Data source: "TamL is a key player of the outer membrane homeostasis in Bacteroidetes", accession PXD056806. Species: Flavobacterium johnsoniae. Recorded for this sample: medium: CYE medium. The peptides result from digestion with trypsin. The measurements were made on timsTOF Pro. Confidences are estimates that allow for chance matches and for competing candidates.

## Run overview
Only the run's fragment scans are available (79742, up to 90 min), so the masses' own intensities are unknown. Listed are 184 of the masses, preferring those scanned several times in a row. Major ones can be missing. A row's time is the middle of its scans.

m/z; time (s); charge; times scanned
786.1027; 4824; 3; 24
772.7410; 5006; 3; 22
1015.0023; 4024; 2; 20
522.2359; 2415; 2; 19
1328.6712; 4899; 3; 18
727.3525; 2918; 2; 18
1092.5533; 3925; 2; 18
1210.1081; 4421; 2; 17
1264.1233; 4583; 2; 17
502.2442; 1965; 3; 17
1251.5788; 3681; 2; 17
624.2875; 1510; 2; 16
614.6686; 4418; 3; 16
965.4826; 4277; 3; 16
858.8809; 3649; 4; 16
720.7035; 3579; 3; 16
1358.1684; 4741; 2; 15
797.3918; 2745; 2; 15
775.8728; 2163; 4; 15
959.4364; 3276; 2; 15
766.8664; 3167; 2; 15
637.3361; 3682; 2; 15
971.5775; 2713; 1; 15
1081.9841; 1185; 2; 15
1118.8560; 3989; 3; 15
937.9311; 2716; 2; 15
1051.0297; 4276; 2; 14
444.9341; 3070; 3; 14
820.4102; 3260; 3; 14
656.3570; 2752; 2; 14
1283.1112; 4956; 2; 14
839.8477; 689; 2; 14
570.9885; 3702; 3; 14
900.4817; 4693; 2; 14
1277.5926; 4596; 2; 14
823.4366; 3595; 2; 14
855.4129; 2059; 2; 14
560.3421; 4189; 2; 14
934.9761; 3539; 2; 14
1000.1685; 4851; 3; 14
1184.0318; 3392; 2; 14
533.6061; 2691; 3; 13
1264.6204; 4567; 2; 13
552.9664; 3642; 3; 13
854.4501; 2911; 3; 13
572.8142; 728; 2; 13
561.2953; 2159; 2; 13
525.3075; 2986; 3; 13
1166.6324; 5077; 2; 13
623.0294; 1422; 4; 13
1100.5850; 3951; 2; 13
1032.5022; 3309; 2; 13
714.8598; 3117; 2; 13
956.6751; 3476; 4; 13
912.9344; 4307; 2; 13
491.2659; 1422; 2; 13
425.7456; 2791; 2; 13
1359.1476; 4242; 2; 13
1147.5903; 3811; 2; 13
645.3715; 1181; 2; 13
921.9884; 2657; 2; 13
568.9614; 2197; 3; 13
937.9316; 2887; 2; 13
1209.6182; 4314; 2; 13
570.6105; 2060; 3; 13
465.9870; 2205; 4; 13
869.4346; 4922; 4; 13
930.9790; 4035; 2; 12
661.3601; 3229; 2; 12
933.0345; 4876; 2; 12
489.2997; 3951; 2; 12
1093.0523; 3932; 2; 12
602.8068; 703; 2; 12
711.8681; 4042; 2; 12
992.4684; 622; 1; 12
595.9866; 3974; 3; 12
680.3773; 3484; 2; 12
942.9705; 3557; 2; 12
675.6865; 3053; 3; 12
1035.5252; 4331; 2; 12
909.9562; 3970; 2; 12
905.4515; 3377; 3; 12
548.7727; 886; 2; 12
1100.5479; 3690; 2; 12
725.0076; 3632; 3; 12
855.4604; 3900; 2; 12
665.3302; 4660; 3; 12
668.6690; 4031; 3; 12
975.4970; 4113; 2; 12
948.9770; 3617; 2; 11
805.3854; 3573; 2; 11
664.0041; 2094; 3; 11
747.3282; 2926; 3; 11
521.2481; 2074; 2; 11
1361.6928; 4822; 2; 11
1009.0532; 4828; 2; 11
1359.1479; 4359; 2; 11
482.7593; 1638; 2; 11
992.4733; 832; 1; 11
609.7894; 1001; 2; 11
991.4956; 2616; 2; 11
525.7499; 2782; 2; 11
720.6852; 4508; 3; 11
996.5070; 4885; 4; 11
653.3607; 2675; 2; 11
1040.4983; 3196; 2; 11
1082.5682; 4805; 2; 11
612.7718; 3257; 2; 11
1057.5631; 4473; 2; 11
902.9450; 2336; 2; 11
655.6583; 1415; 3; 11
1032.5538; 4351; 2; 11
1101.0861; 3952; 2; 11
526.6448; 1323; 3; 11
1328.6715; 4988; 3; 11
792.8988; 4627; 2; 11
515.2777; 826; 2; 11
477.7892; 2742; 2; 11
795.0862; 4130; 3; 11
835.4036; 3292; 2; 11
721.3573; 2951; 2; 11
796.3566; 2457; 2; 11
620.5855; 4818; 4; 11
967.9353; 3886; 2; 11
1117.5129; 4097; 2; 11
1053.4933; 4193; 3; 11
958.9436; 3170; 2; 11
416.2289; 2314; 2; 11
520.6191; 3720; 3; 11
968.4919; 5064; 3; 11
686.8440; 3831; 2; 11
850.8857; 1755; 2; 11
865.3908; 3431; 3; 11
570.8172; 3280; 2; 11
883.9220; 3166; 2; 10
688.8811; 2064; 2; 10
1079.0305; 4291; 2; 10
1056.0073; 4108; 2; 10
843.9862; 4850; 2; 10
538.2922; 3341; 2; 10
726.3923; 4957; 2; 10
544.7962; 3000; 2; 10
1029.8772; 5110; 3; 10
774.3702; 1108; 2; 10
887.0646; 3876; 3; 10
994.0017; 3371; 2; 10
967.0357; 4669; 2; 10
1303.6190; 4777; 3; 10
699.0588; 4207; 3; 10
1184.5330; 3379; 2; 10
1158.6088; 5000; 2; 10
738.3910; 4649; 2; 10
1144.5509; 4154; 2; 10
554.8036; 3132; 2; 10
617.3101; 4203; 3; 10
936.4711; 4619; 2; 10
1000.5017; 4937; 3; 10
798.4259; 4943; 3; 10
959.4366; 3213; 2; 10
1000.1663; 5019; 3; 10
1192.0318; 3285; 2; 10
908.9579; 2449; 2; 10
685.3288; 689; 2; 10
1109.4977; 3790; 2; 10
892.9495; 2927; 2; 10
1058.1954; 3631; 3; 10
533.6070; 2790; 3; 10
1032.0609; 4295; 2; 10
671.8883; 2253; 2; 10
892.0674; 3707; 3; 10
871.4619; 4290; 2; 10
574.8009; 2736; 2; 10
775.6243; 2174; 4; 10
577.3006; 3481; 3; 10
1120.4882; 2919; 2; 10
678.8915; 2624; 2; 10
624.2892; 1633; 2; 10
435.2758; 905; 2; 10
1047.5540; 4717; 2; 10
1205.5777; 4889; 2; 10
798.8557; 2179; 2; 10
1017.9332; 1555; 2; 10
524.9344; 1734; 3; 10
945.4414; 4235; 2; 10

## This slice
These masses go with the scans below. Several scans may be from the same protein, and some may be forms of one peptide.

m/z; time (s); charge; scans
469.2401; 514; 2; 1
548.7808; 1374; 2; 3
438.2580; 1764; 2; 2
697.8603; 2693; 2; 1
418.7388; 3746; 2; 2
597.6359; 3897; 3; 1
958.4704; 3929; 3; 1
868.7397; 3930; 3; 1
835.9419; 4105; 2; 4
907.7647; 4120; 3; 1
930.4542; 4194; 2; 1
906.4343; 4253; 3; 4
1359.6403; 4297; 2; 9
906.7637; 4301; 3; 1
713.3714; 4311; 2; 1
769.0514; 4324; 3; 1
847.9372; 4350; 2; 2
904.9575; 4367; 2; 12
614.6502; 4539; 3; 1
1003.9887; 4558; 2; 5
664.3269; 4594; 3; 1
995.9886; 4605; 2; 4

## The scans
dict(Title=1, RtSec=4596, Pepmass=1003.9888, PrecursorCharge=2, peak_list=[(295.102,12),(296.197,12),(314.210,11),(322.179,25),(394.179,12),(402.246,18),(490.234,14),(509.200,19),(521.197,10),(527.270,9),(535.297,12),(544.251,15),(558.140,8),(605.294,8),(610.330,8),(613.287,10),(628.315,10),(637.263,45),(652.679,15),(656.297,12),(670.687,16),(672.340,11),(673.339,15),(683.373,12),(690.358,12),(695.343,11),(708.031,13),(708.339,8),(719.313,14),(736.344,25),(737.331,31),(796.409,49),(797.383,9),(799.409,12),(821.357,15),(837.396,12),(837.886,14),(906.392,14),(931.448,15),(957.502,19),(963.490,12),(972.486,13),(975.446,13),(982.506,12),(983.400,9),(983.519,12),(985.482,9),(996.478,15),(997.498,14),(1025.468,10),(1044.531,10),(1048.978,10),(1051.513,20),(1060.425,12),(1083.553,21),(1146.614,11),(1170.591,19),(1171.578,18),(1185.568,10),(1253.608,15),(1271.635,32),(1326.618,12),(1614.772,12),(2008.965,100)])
What each peak is:
535.297  y4
796.409  y6 +NF
982.506  y8 +SV
1083.553  y9 +T
1170.591  y10 +S
1271.635  y11 +T
394.179  b3 +FM[+15.9949]V
509.200  b4 +D
637.263  b5 +Q
736.344  b6 +V
1025.468  b9 +TST
1253.608  y11-H2O
719.313  b6-NH3
906.392  b8-H2O
708.339  a6
Proposed peptides:
  FM[+15.9949]VDQVTSTSVNFNVFR	99%
Protein: RagB/SusD domain protein (Fjoh_0404, A5FMX2)

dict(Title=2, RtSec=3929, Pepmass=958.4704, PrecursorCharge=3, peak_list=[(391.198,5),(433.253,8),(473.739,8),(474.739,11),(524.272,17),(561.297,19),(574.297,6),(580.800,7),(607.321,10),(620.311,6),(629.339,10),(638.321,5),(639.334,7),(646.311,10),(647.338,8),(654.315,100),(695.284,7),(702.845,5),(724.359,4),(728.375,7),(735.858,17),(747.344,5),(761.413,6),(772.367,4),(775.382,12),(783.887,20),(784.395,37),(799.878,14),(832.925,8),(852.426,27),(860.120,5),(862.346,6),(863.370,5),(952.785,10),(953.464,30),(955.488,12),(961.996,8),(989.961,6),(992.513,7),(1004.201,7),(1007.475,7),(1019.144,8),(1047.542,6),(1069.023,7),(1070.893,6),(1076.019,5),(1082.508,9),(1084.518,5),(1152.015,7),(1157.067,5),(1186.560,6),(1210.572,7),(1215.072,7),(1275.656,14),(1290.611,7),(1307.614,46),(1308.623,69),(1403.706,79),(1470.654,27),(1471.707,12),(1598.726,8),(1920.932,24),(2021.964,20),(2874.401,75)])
What each peak is:
561.297  y5
724.359  y6 +Y
852.426  y7 +Q
953.464  y8 +T
1082.508  y9 +E
1210.572  y10 +Q
1307.614  y11 +P
654.315  y11 2+
735.858  y12 2+ +Y
1598.726  y13 +Q
799.878  y13 2+
433.253  b3 +RLY
473.739  b7 2+
1047.542  b8 +T
524.272  b8 2+
1275.656  b10 +EV
638.321  b10 2+
1403.706  b11 +Q
783.887  b12 2+ +Y
1920.932  b15 +PQE
2021.964  b16 +T
1157.067  b18 2+ +QY
1290.611  y11-NH3
775.382  b12-NH3 2+
952.785  precursor-NH3 3+
391.198  internal VQY
784.395  b12 2+ isotope
1308.623  y11 isotope
Proposed peptides:
  RLYAQQWTEVQYPQETQYDLTGR	99%
Protein: RagB/SusD domain protein (Fjoh_0404, A5FMX2)

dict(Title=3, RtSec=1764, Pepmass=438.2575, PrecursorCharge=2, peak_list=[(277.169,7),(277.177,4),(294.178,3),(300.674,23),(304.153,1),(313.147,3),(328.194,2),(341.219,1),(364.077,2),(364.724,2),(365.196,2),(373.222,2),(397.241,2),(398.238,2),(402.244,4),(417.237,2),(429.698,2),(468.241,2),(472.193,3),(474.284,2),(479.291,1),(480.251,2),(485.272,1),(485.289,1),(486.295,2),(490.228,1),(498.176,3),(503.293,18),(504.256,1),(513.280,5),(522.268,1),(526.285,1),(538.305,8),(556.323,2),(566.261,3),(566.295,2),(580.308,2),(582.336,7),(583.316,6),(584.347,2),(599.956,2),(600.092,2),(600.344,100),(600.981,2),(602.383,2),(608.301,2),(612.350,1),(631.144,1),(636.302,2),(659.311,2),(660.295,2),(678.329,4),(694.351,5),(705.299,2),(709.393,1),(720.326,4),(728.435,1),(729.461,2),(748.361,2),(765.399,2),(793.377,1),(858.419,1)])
What each peak is:
503.293  y4
600.344  y5 +P
300.674  y5 2+
728.435  y6 +K
364.724  y6 2+
373.222  b3 +FKP
504.256  b4 +M
583.316  y5-NH3
Proposed peptides:
  FKPMKPK	75%
Protein: GDSL family lipase (BKM63_00855, A0A1J7CW06), if the peptide is right

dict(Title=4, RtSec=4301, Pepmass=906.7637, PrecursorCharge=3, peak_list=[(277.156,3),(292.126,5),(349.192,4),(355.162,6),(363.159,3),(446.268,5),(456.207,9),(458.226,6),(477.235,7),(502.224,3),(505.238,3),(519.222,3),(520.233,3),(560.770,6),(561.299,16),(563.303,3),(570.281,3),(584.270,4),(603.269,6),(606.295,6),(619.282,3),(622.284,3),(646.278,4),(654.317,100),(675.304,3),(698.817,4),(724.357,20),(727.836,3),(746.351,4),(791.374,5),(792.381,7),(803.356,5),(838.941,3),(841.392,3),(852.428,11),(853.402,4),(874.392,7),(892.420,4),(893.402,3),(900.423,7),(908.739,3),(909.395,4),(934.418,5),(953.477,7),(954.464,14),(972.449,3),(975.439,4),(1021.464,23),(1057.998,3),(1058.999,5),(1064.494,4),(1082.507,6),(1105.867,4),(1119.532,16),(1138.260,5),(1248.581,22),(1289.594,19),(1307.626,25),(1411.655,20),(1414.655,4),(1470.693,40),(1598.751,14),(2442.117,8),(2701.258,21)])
Relative to scan 2, this peptide measures about 155.12 Da lighter. Recurring here: scan 2's y5, y6, y7, y8, y9, y11, y11 2+ and y13. Shifted by that mass: that scan's b8 to 892.420 (b7 here), b11 to 1248.581 (b10 here).
What each peak is:
446.268  y4
561.299  y5 +D
724.357  y6 +Y
852.428  y7 +Q
953.477  y8 +T
1082.507  y9 +E
1307.626  y11 +PQ
654.317  y11 2+
1470.693  y12 +Y
1598.751  y13 +Q
2442.117  y20
277.156  b2 +LY
477.235  b4 +AQ[+0.9840]
791.374  b6 +QW
892.420  b7 +T
1021.464  b8 +E
1248.581  b10 +VQ
1411.655  b11 +Y
1064.494  y9-H2O
1289.594  y11-H2O
355.162  internal PQE
456.207  internal PQET
458.226  internal TEVQ
584.270  internal PQETQ
Proposed peptides:
  LYAQ[+0.9840]QWTEVQYPQETQYDLTGR	90%
Protein: RagB/SusD domain protein (Fjoh_0404, A5FMX2)

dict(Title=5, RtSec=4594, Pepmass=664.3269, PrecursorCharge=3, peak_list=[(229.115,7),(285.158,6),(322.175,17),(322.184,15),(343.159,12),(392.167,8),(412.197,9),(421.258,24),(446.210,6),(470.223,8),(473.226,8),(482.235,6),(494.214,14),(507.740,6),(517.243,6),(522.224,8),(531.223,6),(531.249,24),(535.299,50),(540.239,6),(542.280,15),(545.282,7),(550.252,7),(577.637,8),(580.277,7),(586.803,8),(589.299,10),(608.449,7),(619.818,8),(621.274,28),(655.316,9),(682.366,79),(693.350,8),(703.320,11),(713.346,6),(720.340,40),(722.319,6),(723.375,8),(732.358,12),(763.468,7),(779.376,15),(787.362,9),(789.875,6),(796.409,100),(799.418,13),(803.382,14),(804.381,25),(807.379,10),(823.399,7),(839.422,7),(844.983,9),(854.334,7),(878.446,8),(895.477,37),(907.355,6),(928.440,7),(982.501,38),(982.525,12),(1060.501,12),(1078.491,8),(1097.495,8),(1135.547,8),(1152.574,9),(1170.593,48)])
Against scan 1, the neutral mass is about 16.00 Da lighter. Shared peaks include that scan's y4, y6, y8 and y10. Shifted by that mass: scan 1's b6 to 720.340.
What each peak is:
322.184  y2 +FR
421.258  y3 +V
535.299  y4 +N
682.366  y5 +F
796.409  y6 +N
895.477  y7 +V
982.501  y8 +S
542.280  y9 2+ +T
1170.593  y10 +S
621.274  b5
720.340  b6 +V
779.376  y6-NH3
878.446  y7-NH3
1152.574  y10-H2O
703.320  b6-NH3
803.382  b7-H2O
1078.491  b10-H2O
343.159  internal VDQ
Proposed peptides:
  FMVDQVTSTSVNFNVFR	99%
Protein: RagB/SusD domain protein (Fjoh_0404, A5FMX2)

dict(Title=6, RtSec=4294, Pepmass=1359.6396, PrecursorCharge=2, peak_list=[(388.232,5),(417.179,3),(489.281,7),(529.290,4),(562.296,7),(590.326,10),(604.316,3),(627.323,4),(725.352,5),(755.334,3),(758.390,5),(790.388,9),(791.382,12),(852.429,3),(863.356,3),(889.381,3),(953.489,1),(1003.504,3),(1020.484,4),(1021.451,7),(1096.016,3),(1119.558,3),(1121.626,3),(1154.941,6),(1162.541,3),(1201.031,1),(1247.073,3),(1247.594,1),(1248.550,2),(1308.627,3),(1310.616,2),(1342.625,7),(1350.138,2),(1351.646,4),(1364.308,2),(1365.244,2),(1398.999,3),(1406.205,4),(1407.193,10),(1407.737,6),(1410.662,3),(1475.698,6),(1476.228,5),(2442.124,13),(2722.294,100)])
What each peak is:
852.429  y7
953.489  y8 +T
1308.627  y11 +PQ[+0.9840]E
2442.124  y20
604.316  b5
790.388  b6 +W
1020.484  b8 +TE
1119.558  b9 +V
1247.594  b10 +Q
1410.662  b11 +Y
791.382  y13-H2O 2+
Proposed peptides:
  LYAQQWTEVQYPQ[+0.9840]ETQYDLTGR	40%
Protein: RagB/SusD domain protein (Fjoh_0404, A5FMX2), if the peptide is right

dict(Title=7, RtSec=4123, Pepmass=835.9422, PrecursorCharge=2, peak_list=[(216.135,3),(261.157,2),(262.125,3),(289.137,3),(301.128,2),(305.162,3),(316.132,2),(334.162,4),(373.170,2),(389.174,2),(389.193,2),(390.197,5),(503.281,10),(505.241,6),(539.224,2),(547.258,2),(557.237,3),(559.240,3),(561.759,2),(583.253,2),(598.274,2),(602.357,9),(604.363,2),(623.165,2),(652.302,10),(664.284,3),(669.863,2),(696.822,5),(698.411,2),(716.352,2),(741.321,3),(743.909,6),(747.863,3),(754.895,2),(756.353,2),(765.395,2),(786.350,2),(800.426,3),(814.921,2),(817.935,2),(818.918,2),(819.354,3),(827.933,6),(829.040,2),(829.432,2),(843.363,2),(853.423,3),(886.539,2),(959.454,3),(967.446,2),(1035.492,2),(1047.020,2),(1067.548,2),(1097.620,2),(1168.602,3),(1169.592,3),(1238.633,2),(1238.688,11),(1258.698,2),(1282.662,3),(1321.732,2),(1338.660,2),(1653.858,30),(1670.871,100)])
What each peak is:
261.157  y2 +NK
390.197  y3 +E
503.281  y4 +I
602.357  y5 +V
1097.620  y10
669.863  y13 2+ +TGT[-18.0106]
800.426  y15 2+ +NF
786.350  b8
843.363  b9 +G
1168.602  b12 +LIV
373.170  y3-NH3
698.411  y6-NH3
316.132  b3-NH3
557.237  b6-NH3
305.162  a3
1670.871  precursor
Proposed peptides:
  ANFTGT[-18.0106]PDGLIVIENK	45%
  ANFT[-18.0106]GTPDGLIVIENK	45%
Protein: RagB/SusD domain protein (Fjoh_0404, A5FMX2)

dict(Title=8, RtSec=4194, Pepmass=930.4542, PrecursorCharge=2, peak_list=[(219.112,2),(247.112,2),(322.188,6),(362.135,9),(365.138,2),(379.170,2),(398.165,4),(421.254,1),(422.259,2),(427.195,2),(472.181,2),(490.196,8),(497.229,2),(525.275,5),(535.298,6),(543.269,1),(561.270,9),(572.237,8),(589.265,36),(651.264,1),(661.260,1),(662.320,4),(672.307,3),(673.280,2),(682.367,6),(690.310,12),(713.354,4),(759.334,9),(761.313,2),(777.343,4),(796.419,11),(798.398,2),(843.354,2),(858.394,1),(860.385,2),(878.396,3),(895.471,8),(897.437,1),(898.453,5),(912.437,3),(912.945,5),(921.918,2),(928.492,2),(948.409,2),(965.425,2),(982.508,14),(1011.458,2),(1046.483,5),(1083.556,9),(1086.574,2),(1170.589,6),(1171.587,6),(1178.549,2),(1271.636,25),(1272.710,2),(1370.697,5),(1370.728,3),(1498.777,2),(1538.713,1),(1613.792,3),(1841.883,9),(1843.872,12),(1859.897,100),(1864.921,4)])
Relative to scan 1, the neutral mass is about 147.07 Da lighter. Shared peaks include that scan's y4, y6, y8, y9, y10 and y11. Moved by the same mass: scan 1's b3 to 247.112 (b2 here), b4 to 362.135 (b3 here), b5 to 490.196 (b4 here), b6 to 589.265 (b5 here), b9 to 878.396 (b8 here).
What each peak is:
322.188  y2 +FR
421.254  y3 +V
535.298  y4 +N
682.367  y5 +F
796.419  y6 +N
895.471  y7 +V
982.508  y8 +S
1083.556  y9 +T
1170.589  y10 +S
1271.636  y11 +T
1370.697  y12 +V
1498.777  y13 +Q
1613.792  y14 +D
247.112  b2 +M[+15.9949]V
362.135  b3 +D
490.196  b4 +Q
589.265  b5 +V
690.310  b6 +T
777.343  b7 +S
878.396  b8 +T
965.425  b9 +S
1178.549  b11 +VN
1538.713  b14 +FNV
798.398  y14-H2O 2+
472.181  b4-H2O
572.237  b5-NH3
672.307  b6-H2O
673.280  b6-NH3
759.334  b7-H2O
860.385  b8-H2O
948.409  b9-NH3
1046.483  b10-H2O
219.112  a2
561.270  a5
662.320  a6
898.453  precursor-CH4SO 2+
1859.897  precursor
1171.587  y10 isotope
Proposed peptides:
  M[+15.9949]VDQVTSTSVNFNVFR	99%
Protein: RagB/SusD domain protein (Fjoh_0404, A5FMX2)

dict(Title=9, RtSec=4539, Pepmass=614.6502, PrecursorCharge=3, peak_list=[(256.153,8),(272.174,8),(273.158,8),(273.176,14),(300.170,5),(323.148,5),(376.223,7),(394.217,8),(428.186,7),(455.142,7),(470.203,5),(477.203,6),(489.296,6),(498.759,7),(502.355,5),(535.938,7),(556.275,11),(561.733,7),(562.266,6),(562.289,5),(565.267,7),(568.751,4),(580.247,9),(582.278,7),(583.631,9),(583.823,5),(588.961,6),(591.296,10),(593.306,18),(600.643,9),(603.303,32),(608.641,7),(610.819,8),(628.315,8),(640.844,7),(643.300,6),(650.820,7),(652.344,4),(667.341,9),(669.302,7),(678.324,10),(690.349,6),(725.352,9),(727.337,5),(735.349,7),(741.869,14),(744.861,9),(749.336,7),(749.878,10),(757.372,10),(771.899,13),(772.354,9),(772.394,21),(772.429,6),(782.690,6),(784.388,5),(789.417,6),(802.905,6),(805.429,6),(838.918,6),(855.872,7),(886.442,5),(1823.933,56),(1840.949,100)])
What each peak is: no assignments
Proposed peptides: not identified

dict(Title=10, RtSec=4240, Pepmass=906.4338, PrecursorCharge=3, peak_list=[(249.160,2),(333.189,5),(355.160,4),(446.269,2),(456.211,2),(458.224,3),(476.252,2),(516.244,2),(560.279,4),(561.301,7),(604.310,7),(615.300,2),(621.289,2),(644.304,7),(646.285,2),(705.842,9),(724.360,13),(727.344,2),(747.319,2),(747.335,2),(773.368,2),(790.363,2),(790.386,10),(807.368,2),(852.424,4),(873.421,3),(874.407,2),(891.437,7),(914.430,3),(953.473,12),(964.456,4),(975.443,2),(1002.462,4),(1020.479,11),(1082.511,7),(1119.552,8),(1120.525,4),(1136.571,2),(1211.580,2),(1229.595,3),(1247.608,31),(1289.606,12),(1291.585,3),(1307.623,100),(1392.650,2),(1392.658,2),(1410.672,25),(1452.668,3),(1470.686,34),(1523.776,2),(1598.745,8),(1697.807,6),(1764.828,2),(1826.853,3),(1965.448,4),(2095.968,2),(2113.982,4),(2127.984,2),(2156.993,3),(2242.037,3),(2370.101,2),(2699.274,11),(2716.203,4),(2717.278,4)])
Compared with scan 4, this peptide measures about 0.99 Da lighter. Shared peaks include that scan's y5, y6, y7, y8, y9, y11, y12 and y13. Shifted by that mass: that scan's b4 to 476.252, b6 to 790.386, b7 to 891.437, b8 to 1020.479, b10 to 1247.608.
What each peak is:
333.189  y3 +TGR
446.269  y4 +L
561.301  y5 +D
724.360  y6 +Y
852.424  y7 +Q
953.473  y8 +T
1082.511  y9 +E
1307.623  y11 +PQ
1470.686  y12 +Y
1598.745  y13 +Q
1697.807  y14 +V
1826.853  y15 +E
964.456  y16 2+ +T
2113.982  y17 +W
2242.037  y18 +Q
2370.101  y19 +Q
476.252  b4
604.310  b5 +Q
790.386  b6 +W
891.437  b7 +T
1020.479  b8 +E
1119.552  b9 +V
1247.608  b10 +Q
1410.672  b11 +Y
1764.828  b14 +PQE
2156.993  b17 +TQY
1289.606  y11-H2O
1452.668  y12-H2O
2095.968  y17-H2O
773.368  b6-NH3
873.421  b7-H2O
874.407  b7-NH3
1002.462  b8-H2O
1229.595  b10-H2O
1392.658  b11-H2O
249.160  a2
2717.278  precursor
355.160  internal PQE
456.211  internal PQET
458.224  internal TEVQ
516.244  internal WTEV
747.335  internal PQETQY
Proposed peptides:
  LYAQQWTEVQYPQETQYDLTGR	99%
Protein: RagB/SusD domain protein (Fjoh_0404, A5FMX2)

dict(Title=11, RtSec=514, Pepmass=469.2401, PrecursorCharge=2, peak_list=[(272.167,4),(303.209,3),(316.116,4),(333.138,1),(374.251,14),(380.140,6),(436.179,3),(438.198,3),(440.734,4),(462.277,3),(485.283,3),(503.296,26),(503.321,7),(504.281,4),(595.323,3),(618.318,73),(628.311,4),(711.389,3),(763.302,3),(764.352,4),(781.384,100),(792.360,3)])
What each peak is:
303.209  y2 +KR
374.251  y3 +A
503.296  y4 +E
618.318  y5 +D
781.384  y6 +Y
440.734  y7 2+ +V
485.283  y4-H2O
764.352  y6-NH3
316.116  internal DEA
Proposed peptides:
  GVYDEAKR	99%
Protein: UDP-glucuronate decarboxylase (Fjoh_1037, A5FL45)

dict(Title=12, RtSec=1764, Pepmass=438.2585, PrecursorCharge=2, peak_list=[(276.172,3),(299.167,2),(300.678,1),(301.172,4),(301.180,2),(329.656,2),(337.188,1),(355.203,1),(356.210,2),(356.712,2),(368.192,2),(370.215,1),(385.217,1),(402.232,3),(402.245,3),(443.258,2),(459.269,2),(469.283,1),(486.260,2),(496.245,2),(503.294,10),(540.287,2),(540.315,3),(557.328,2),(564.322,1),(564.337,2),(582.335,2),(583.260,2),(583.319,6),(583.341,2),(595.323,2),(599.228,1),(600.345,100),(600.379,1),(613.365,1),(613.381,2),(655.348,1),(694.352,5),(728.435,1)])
What each peak is:
503.294  y4
600.345  y5 +P
300.678  y5 2+
728.435  y6 +K
276.172  b2 +FK
583.319  y5-NH3
355.203  b3-H2O
486.260  b4-H2O
356.210  b6-H2O 2+
Proposed peptides:
  FKPMKPK	60%
Protein: GDSL family lipase (BKM63_00855, A0A1J7CW06), if the peptide is right

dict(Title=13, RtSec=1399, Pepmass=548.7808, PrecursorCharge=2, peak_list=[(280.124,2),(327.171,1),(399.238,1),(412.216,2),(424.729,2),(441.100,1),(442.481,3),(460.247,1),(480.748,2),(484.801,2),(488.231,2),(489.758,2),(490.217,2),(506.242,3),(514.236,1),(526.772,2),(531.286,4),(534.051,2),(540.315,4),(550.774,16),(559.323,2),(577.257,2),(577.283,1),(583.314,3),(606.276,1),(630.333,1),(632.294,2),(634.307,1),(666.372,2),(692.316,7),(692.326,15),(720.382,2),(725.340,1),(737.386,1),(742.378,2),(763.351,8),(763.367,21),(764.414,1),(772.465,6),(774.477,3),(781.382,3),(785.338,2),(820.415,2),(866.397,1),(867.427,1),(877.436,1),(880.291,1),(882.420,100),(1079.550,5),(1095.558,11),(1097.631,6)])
What each peak is: no assignments
Proposed peptides: unknown

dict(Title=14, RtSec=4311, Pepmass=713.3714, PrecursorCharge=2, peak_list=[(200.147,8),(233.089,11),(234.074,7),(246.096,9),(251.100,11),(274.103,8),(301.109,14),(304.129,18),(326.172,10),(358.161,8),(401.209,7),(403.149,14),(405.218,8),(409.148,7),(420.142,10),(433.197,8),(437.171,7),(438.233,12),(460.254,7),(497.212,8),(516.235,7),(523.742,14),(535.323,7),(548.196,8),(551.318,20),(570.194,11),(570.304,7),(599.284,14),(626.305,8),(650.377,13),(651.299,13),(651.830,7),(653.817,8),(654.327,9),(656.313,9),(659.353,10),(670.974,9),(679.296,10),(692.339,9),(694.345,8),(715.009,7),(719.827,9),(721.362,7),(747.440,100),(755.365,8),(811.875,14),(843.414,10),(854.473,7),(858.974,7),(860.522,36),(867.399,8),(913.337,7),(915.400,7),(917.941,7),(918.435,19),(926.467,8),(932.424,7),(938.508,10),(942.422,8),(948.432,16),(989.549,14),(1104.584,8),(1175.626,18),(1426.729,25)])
What each peak is:
438.233  y4
551.318  y5 +I
650.377  y6 +V
747.440  y7 +P
860.522  y8 +L
989.549  y9 +E
1104.584  y10 +D
1175.626  y11 +A
251.100  b2 +YS
437.171  b4 +AD
679.296  b6 +EL
233.089  b2-H2O
304.129  b3-H2O
548.196  b5-H2O
651.299  a6
274.103  internal SAD
358.161  internal DEL
Proposed peptides:
  YSADELPVIGFSK	99%
Protein: Protein tyrosine phosphatase (Fjoh_4421, A5FBI8)

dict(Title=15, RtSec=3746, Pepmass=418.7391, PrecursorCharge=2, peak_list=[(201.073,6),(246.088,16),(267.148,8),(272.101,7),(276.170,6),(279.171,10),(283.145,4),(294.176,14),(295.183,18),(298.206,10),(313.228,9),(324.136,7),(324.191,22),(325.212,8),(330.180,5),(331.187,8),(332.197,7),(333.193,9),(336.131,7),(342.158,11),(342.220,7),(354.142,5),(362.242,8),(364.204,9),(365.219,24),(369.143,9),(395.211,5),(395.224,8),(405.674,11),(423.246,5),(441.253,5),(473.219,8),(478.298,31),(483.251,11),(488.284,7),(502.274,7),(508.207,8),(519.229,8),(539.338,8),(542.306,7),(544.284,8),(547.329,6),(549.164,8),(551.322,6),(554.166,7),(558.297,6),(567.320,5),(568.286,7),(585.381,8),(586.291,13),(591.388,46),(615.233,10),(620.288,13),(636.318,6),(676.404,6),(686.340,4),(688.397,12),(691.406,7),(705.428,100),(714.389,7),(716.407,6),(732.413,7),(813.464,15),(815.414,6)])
What each peak is:
294.176  y2 +FK
365.219  y3 +A
478.298  y4 +L
591.388  y5 +I
705.428  y6 +N
246.088  b2 +MN
276.170  y2-H2O
688.397  y6-NH3
332.197  internal LAF
Proposed peptides:
  MNILAFK	99%
Protein: Hypothetical lipoprotein (Fjoh_0097, A5FNT5)

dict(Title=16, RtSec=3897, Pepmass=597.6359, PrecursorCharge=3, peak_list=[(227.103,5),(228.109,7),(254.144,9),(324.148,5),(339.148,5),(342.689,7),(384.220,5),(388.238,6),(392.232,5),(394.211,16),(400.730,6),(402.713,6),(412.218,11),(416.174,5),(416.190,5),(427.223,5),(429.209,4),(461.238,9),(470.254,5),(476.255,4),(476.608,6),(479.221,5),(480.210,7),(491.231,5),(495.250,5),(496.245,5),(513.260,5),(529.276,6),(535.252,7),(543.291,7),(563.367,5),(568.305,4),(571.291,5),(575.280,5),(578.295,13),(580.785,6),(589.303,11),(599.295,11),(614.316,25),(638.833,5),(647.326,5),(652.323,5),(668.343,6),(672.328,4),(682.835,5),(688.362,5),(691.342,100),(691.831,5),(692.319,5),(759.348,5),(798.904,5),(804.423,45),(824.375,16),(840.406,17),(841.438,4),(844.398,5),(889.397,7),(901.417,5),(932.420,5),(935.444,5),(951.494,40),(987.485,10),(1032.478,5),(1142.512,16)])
What each peak is:
461.238  y4
691.342  y6 +FT[-18.0106]
804.423  y7 +L
402.713  y7 2+
951.494  y8 +F
476.255  y8 2+
589.303  y10 2+ +PE
412.218  b4
513.260  b5 +T
614.316  b6 +T
840.406  b8 +PE
987.485  b9 +F
580.785  y10-NH3 2+
394.211  b4-H2O
495.250  b5-H2O
496.245  b5-NH3
227.103  internal PE
416.190  internal FT[-18.0106]NA
Proposed peptides:
  NPTVTTPEFLFT[-18.0106]NAEK	35%
Protein: RagB/SusD domain protein (Fjoh_0404, A5FMX2), if the peptide is right

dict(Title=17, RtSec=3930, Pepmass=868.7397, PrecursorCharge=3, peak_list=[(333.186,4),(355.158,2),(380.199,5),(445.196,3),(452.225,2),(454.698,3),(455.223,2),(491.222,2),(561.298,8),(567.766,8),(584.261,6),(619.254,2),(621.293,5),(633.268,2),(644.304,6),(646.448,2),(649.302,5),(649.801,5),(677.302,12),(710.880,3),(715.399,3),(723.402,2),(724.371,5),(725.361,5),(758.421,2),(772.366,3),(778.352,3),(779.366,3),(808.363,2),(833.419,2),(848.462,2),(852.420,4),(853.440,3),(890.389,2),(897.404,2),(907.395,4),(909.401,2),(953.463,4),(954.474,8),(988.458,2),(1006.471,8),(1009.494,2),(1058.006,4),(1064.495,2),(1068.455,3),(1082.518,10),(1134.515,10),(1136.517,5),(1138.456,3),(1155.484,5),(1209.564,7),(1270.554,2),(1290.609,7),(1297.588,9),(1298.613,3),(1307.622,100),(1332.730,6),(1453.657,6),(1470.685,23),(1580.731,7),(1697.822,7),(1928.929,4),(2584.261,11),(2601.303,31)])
Relative to scan 10, the neutral mass is about 113.08 Da lighter. The peaks in common include that scan's y5, y6, y7, y8, y9, y11, y12 and y14. Moved by the same mass: scan 10's b5 to 491.222 (b4 here), b6 to 677.302 (b5 here), b7 to 778.352 (b6 here), b8 to 907.395 (b7 here), b9 to 1006.471 (b8 here).
What each peak is:
333.186  y3 +TGR
561.298  y5 +DL
724.371  y6 +Y
852.420  y7 +Q
953.463  y8 +T
1082.518  y9 +E
1307.622  y11 +PQ
1470.685  y12 +Y
1697.822  y14 +VQ
491.222  b4
677.302  b5 +W
778.352  b6 +T
907.395  b7 +E
1006.471  b8 +V
1134.515  b9 +Q
1297.588  b10 +Y
1064.495  y9-H2O
1290.609  y11-NH3
1453.657  y12-NH3
1580.731  y13-H2O
988.458  b8-H2O
Proposed peptides:
  YAQQWTEVQYPQETQYDLTGR	99%
Protein: RagB/SusD domain protein (Fjoh_0404, A5FMX2)

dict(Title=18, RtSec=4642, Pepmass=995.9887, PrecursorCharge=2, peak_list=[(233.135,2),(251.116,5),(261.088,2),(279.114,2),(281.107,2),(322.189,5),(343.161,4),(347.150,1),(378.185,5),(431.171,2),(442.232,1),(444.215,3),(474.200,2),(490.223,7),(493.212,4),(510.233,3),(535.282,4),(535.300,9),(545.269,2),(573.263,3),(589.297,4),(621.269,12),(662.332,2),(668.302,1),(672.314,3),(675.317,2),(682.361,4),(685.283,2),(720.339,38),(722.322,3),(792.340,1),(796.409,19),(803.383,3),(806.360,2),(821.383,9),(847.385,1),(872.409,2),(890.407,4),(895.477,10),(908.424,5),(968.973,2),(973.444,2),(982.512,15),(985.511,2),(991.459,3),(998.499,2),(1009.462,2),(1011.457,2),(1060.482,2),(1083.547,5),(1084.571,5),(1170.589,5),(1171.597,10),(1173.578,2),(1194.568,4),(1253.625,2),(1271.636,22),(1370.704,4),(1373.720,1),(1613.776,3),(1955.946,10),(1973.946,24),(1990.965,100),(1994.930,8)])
Same neutral mass as scan 5, at another charge. The peaks in common include scan 5's b6, y2, y4, y5, y6, y7, y8 and y10.
What each peak is:
322.189  y2 +FR
535.300  y4 +NV
682.361  y5 +F
796.409  y6 +N
895.477  y7 +V
982.512  y8 +S
1083.547  y9 +T
1170.589  y10 +S
1271.636  y11 +T
1370.704  y12 +V
1613.776  y14 +DQ
279.114  b2 +FM
378.185  b3 +V
493.212  b4 +D
621.269  b5 +Q
720.339  b6 +V
821.383  b7 +T
908.424  b8 +S
1009.462  b9 +T
1253.625  y11-H2O
803.383  b7-H2O
890.407  b8-H2O
991.459  b9-H2O
1990.965  precursor
343.161  internal VDQ
442.232  internal VDQV
474.200  internal MVDQ
Proposed peptides:
  FMVDQVTSTSVNFNVFR	99%
Protein: RagB/SusD domain protein (Fjoh_0404, A5FMX2)

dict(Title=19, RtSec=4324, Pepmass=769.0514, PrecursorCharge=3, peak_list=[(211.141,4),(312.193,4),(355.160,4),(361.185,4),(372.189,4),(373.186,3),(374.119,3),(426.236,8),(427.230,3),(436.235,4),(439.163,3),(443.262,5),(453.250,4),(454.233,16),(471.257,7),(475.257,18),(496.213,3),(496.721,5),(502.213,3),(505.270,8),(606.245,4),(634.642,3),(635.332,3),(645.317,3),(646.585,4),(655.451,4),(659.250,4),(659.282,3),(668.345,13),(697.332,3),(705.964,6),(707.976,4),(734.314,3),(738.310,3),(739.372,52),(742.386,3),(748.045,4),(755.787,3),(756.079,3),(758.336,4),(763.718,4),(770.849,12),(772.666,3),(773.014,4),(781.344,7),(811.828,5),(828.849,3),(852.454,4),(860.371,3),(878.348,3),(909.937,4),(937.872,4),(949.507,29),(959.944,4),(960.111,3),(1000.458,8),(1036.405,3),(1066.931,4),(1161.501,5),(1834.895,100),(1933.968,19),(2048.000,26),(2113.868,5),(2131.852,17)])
What each peak is:
655.451  y6
1834.895  y16
1933.968  y17 +V
2048.000  y18 +N
372.189  b4
471.257  b5 +V
355.160  b4-NH3
453.250  b5-H2O
454.233  b5-NH3
443.262  a5
Proposed peptides:
  GTVNVPC[+57.0215]DLTSEDFDLPLKGK	60%
Protein: Uncharacterized metal-binding protein YceD, DUF177 family (SAMN05444388_111147, A0A1M5TIU1), if the peptide is right

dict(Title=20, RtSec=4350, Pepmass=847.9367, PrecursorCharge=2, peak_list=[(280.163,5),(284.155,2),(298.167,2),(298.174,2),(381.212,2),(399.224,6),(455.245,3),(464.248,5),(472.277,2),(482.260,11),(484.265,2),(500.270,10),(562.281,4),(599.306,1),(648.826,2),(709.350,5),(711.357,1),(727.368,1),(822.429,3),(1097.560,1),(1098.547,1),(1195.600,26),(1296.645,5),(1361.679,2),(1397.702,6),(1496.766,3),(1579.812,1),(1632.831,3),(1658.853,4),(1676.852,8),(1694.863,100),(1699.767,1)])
What each peak is:
562.281  y5
709.350  y6 +F
822.429  y7 +L
1098.547  y9 +EF
1195.600  y10 +P
1296.645  y11 +T
648.826  y11 2+
1397.702  y12 +T
1496.766  y13 +V
298.174  b3 +PTV
399.224  b4 +T
500.270  b5 +T
1579.812  y14-H2O
280.163  b3-H2O
381.212  b4-H2O
482.260  b5-H2O
472.277  a5
1694.863  precursor
Proposed peptides:
  PTVTTPEFLFTNAEK	99%
Protein: RagB/SusD domain protein (Fjoh_0404, A5FMX2)

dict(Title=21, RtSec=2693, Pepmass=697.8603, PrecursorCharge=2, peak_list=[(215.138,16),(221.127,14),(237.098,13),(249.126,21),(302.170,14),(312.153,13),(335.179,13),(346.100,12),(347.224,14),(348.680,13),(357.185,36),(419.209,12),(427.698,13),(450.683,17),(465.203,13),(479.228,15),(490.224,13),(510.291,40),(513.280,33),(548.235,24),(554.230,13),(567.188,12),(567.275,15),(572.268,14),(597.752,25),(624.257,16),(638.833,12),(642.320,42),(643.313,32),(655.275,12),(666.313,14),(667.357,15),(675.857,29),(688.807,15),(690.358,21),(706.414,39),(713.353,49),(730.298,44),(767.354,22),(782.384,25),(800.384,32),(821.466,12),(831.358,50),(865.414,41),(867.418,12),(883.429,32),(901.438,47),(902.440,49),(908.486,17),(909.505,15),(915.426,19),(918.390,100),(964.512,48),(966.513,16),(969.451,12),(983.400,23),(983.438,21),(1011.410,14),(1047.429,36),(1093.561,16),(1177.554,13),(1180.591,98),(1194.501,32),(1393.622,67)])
What each peak is:
347.224  y3 +SIK
510.291  y4 +Y
706.414  y6 +PV
964.512  y9 +GSN
1093.561  y10 +E
1180.591  y11 +S
215.138  b2 +TL
302.170  b3 +S
638.833  y12-NH3 2+
867.418  b9-H2O
Proposed peptides:
  TLSEGSNPVYSIK	99%
Protein: Protein tyrosine phosphatase (Fjoh_4421, A5FBI8)

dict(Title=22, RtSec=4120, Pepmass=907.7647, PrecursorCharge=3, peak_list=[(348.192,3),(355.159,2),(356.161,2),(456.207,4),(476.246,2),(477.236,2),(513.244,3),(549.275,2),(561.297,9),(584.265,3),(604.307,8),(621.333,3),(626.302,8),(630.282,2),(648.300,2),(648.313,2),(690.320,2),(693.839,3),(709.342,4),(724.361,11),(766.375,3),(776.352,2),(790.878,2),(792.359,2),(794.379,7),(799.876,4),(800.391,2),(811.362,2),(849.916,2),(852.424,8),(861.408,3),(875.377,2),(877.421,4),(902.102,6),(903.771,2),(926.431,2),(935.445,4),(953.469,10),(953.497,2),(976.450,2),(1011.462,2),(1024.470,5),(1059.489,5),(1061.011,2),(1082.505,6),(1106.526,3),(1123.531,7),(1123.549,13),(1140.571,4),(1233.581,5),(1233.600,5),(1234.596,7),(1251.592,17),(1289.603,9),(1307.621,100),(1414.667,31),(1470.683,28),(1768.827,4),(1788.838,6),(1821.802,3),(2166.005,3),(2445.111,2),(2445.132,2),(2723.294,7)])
Relative to scan 10, this peptide measures about 3.99 Da heavier. The peaks in common include that scan's b5, y5, y6, y7, y8, y9, y11 and y12. Moved by the same mass: that scan's b6 to 794.379, b8 to 1024.470, b9 to 1123.549, b10 to 1251.592, b11 to 1414.667.
What each peak is:
561.297  y5
724.361  y6 +Y
852.424  y7 +Q
953.469  y8 +T
477.236  y8 2+
1082.505  y9 +E
1307.621  y11 +PQ
1470.683  y12 +Y
799.876  y13 2+ +Q
1059.489  y17 2+
1123.531  y18 2+ +Q
2445.132  y20 +AQ
348.192  b3 +LYA
476.246  b4 +Q
604.307  b5 +Q
794.379  b6 +W[+3.9949]
1024.470  b8 +TE
1123.549  b9 +V
1251.592  b10 +Q
1414.667  b11 +Y
1768.827  b14 +PQE
935.445  y8-H2O
1289.603  y11-H2O
790.878  y13-H2O 2+
877.421  b7-H2O
1106.526  b9-NH3
1233.581  b10-H2O
355.159  internal PQE
456.207  internal PQET
584.265  internal PQETQ
Proposed peptides:
  LYAQQW[+3.9949]TEVQYPQETQYDLTGR	90%
Protein: RagB/SusD domain protein (Fjoh_0404, A5FMX2)

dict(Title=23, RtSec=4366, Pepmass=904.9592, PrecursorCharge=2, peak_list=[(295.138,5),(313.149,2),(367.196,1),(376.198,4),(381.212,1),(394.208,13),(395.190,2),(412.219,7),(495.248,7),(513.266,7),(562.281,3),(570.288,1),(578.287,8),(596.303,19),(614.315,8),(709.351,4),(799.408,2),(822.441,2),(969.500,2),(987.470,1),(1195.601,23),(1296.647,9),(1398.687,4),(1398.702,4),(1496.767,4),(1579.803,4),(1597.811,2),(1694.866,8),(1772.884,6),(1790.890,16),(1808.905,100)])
Compared with scan 20, this peptide measures about 114.05 Da heavier. Shared peaks include that scan's y5, y6, y7, y10, y11 and y13. Shifted by that mass: scan 20's b3 to 412.219 (b4 here), b4 to 513.266 (b5 here), b5 to 614.315 (b6 here).
What each peak is:
562.281  y5
709.351  y6 +F
822.441  y7 +L
969.500  y8 +F
1195.601  y10 +PE
1296.647  y11 +T
1496.767  y13 +VT
1597.811  y14 +T
799.408  y14 2+
1694.866  y15 +P
313.149  b3 +NPT
412.219  b4 +V
513.266  b5 +T
614.315  b6 +T
987.470  b9 +PEF
1579.803  y14-H2O
295.138  b3-H2O
394.208  b4-H2O
395.190  b4-NH3
596.303  b6-H2O
1808.905  precursor
Proposed peptides:
  NPTVTTPEFLFTNAEK	99%
Protein: RagB/SusD domain protein (Fjoh_0404, A5FMX2)

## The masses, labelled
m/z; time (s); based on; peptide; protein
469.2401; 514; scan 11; GVYDEAKR; UDP-glucuronate decarboxylase (A5FL45)
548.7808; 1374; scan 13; unlabelled; -
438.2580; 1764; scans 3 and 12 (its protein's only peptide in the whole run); FKPMKPK (uncertain); GDSL family lipase (A0A1J7CW06), if the peptide is right (rests on one peptide)
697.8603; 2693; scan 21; TLSEGSNPVYSIK; Protein tyrosine phosphatase (A5FBI8)
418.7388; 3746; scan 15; MNILAFK; Hypothetical lipoprotein (A5FNT5)
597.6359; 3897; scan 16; NPTVTTPEFLFT[-18.0106]NAEK (only a guess); RagB/SusD domain protein (A5FMX2), if the peptide is right
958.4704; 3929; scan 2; RLYAQQWTEVQYPQETQYDLTGR; RagB/SusD domain protein (A5FMX2)
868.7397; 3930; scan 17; YAQQWTEVQYPQETQYDLTGR; RagB/SusD domain protein (A5FMX2)
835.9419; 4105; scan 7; ANFTGT[-18.0106]PDGLIVIENK (site uncertain); RagB/SusD domain protein (A5FMX2)
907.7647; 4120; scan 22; LYAQQW[+3.9949]TEVQYPQETQYDLTGR; RagB/SusD domain protein (A5FMX2)
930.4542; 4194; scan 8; M[+15.9949]VDQVTSTSVNFNVFR; RagB/SusD domain protein (A5FMX2)
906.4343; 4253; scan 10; LYAQQWTEVQYPQETQYDLTGR; RagB/SusD domain protein (A5FMX2)
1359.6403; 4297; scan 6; LYAQQWTEVQYPQ[+0.9840]ETQYDLTGR (only a guess); RagB/SusD domain protein (A5FMX2), if the peptide is right
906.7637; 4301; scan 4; LYAQ[+0.9840]QWTEVQYPQETQYDLTGR; RagB/SusD domain protein (A5FMX2)
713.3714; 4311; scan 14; YSADELPVIGFSK; Protein tyrosine phosphatase (A5FBI8)
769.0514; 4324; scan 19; GTVNVPC[+57.0215]DLTSEDFDLPLKGK (uncertain); Uncharacterized metal-binding protein YceD, DUF177 family (A0A1M5TIU1), if the peptide is right
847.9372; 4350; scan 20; PTVTTPEFLFTNAEK; RagB/SusD domain protein (A5FMX2)
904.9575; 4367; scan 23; NPTVTTPEFLFTNAEK; RagB/SusD domain protein (A5FMX2)
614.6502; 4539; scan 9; unlabelled; -
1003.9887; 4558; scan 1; FM[+15.9949]VDQVTSTSVNFNVFR; RagB/SusD domain protein (A5FMX2)
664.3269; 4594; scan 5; FMVDQVTSTSVNFNVFR; RagB/SusD domain protein (A5FMX2)
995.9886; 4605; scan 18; FMVDQVTSTSVNFNVFR; RagB/SusD domain protein (A5FMX2)

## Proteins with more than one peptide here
- Scans 1, 2, 4, 5, 7, 8, 10, 17, 18, 20, 22 and 23: 8 peptides of RagB/SusD domain protein (Fjoh_0404, A5FMX2). These scans cover residues 31-85 and 115-130 of its 488 residues. Scans 6 and 16 may belong here too.
- Scans 14 and 21: 2 peptides of Protein tyrosine phosphatase (Fjoh_4421, A5FBI8). These scans cover residues 104-129 of its 204 residues.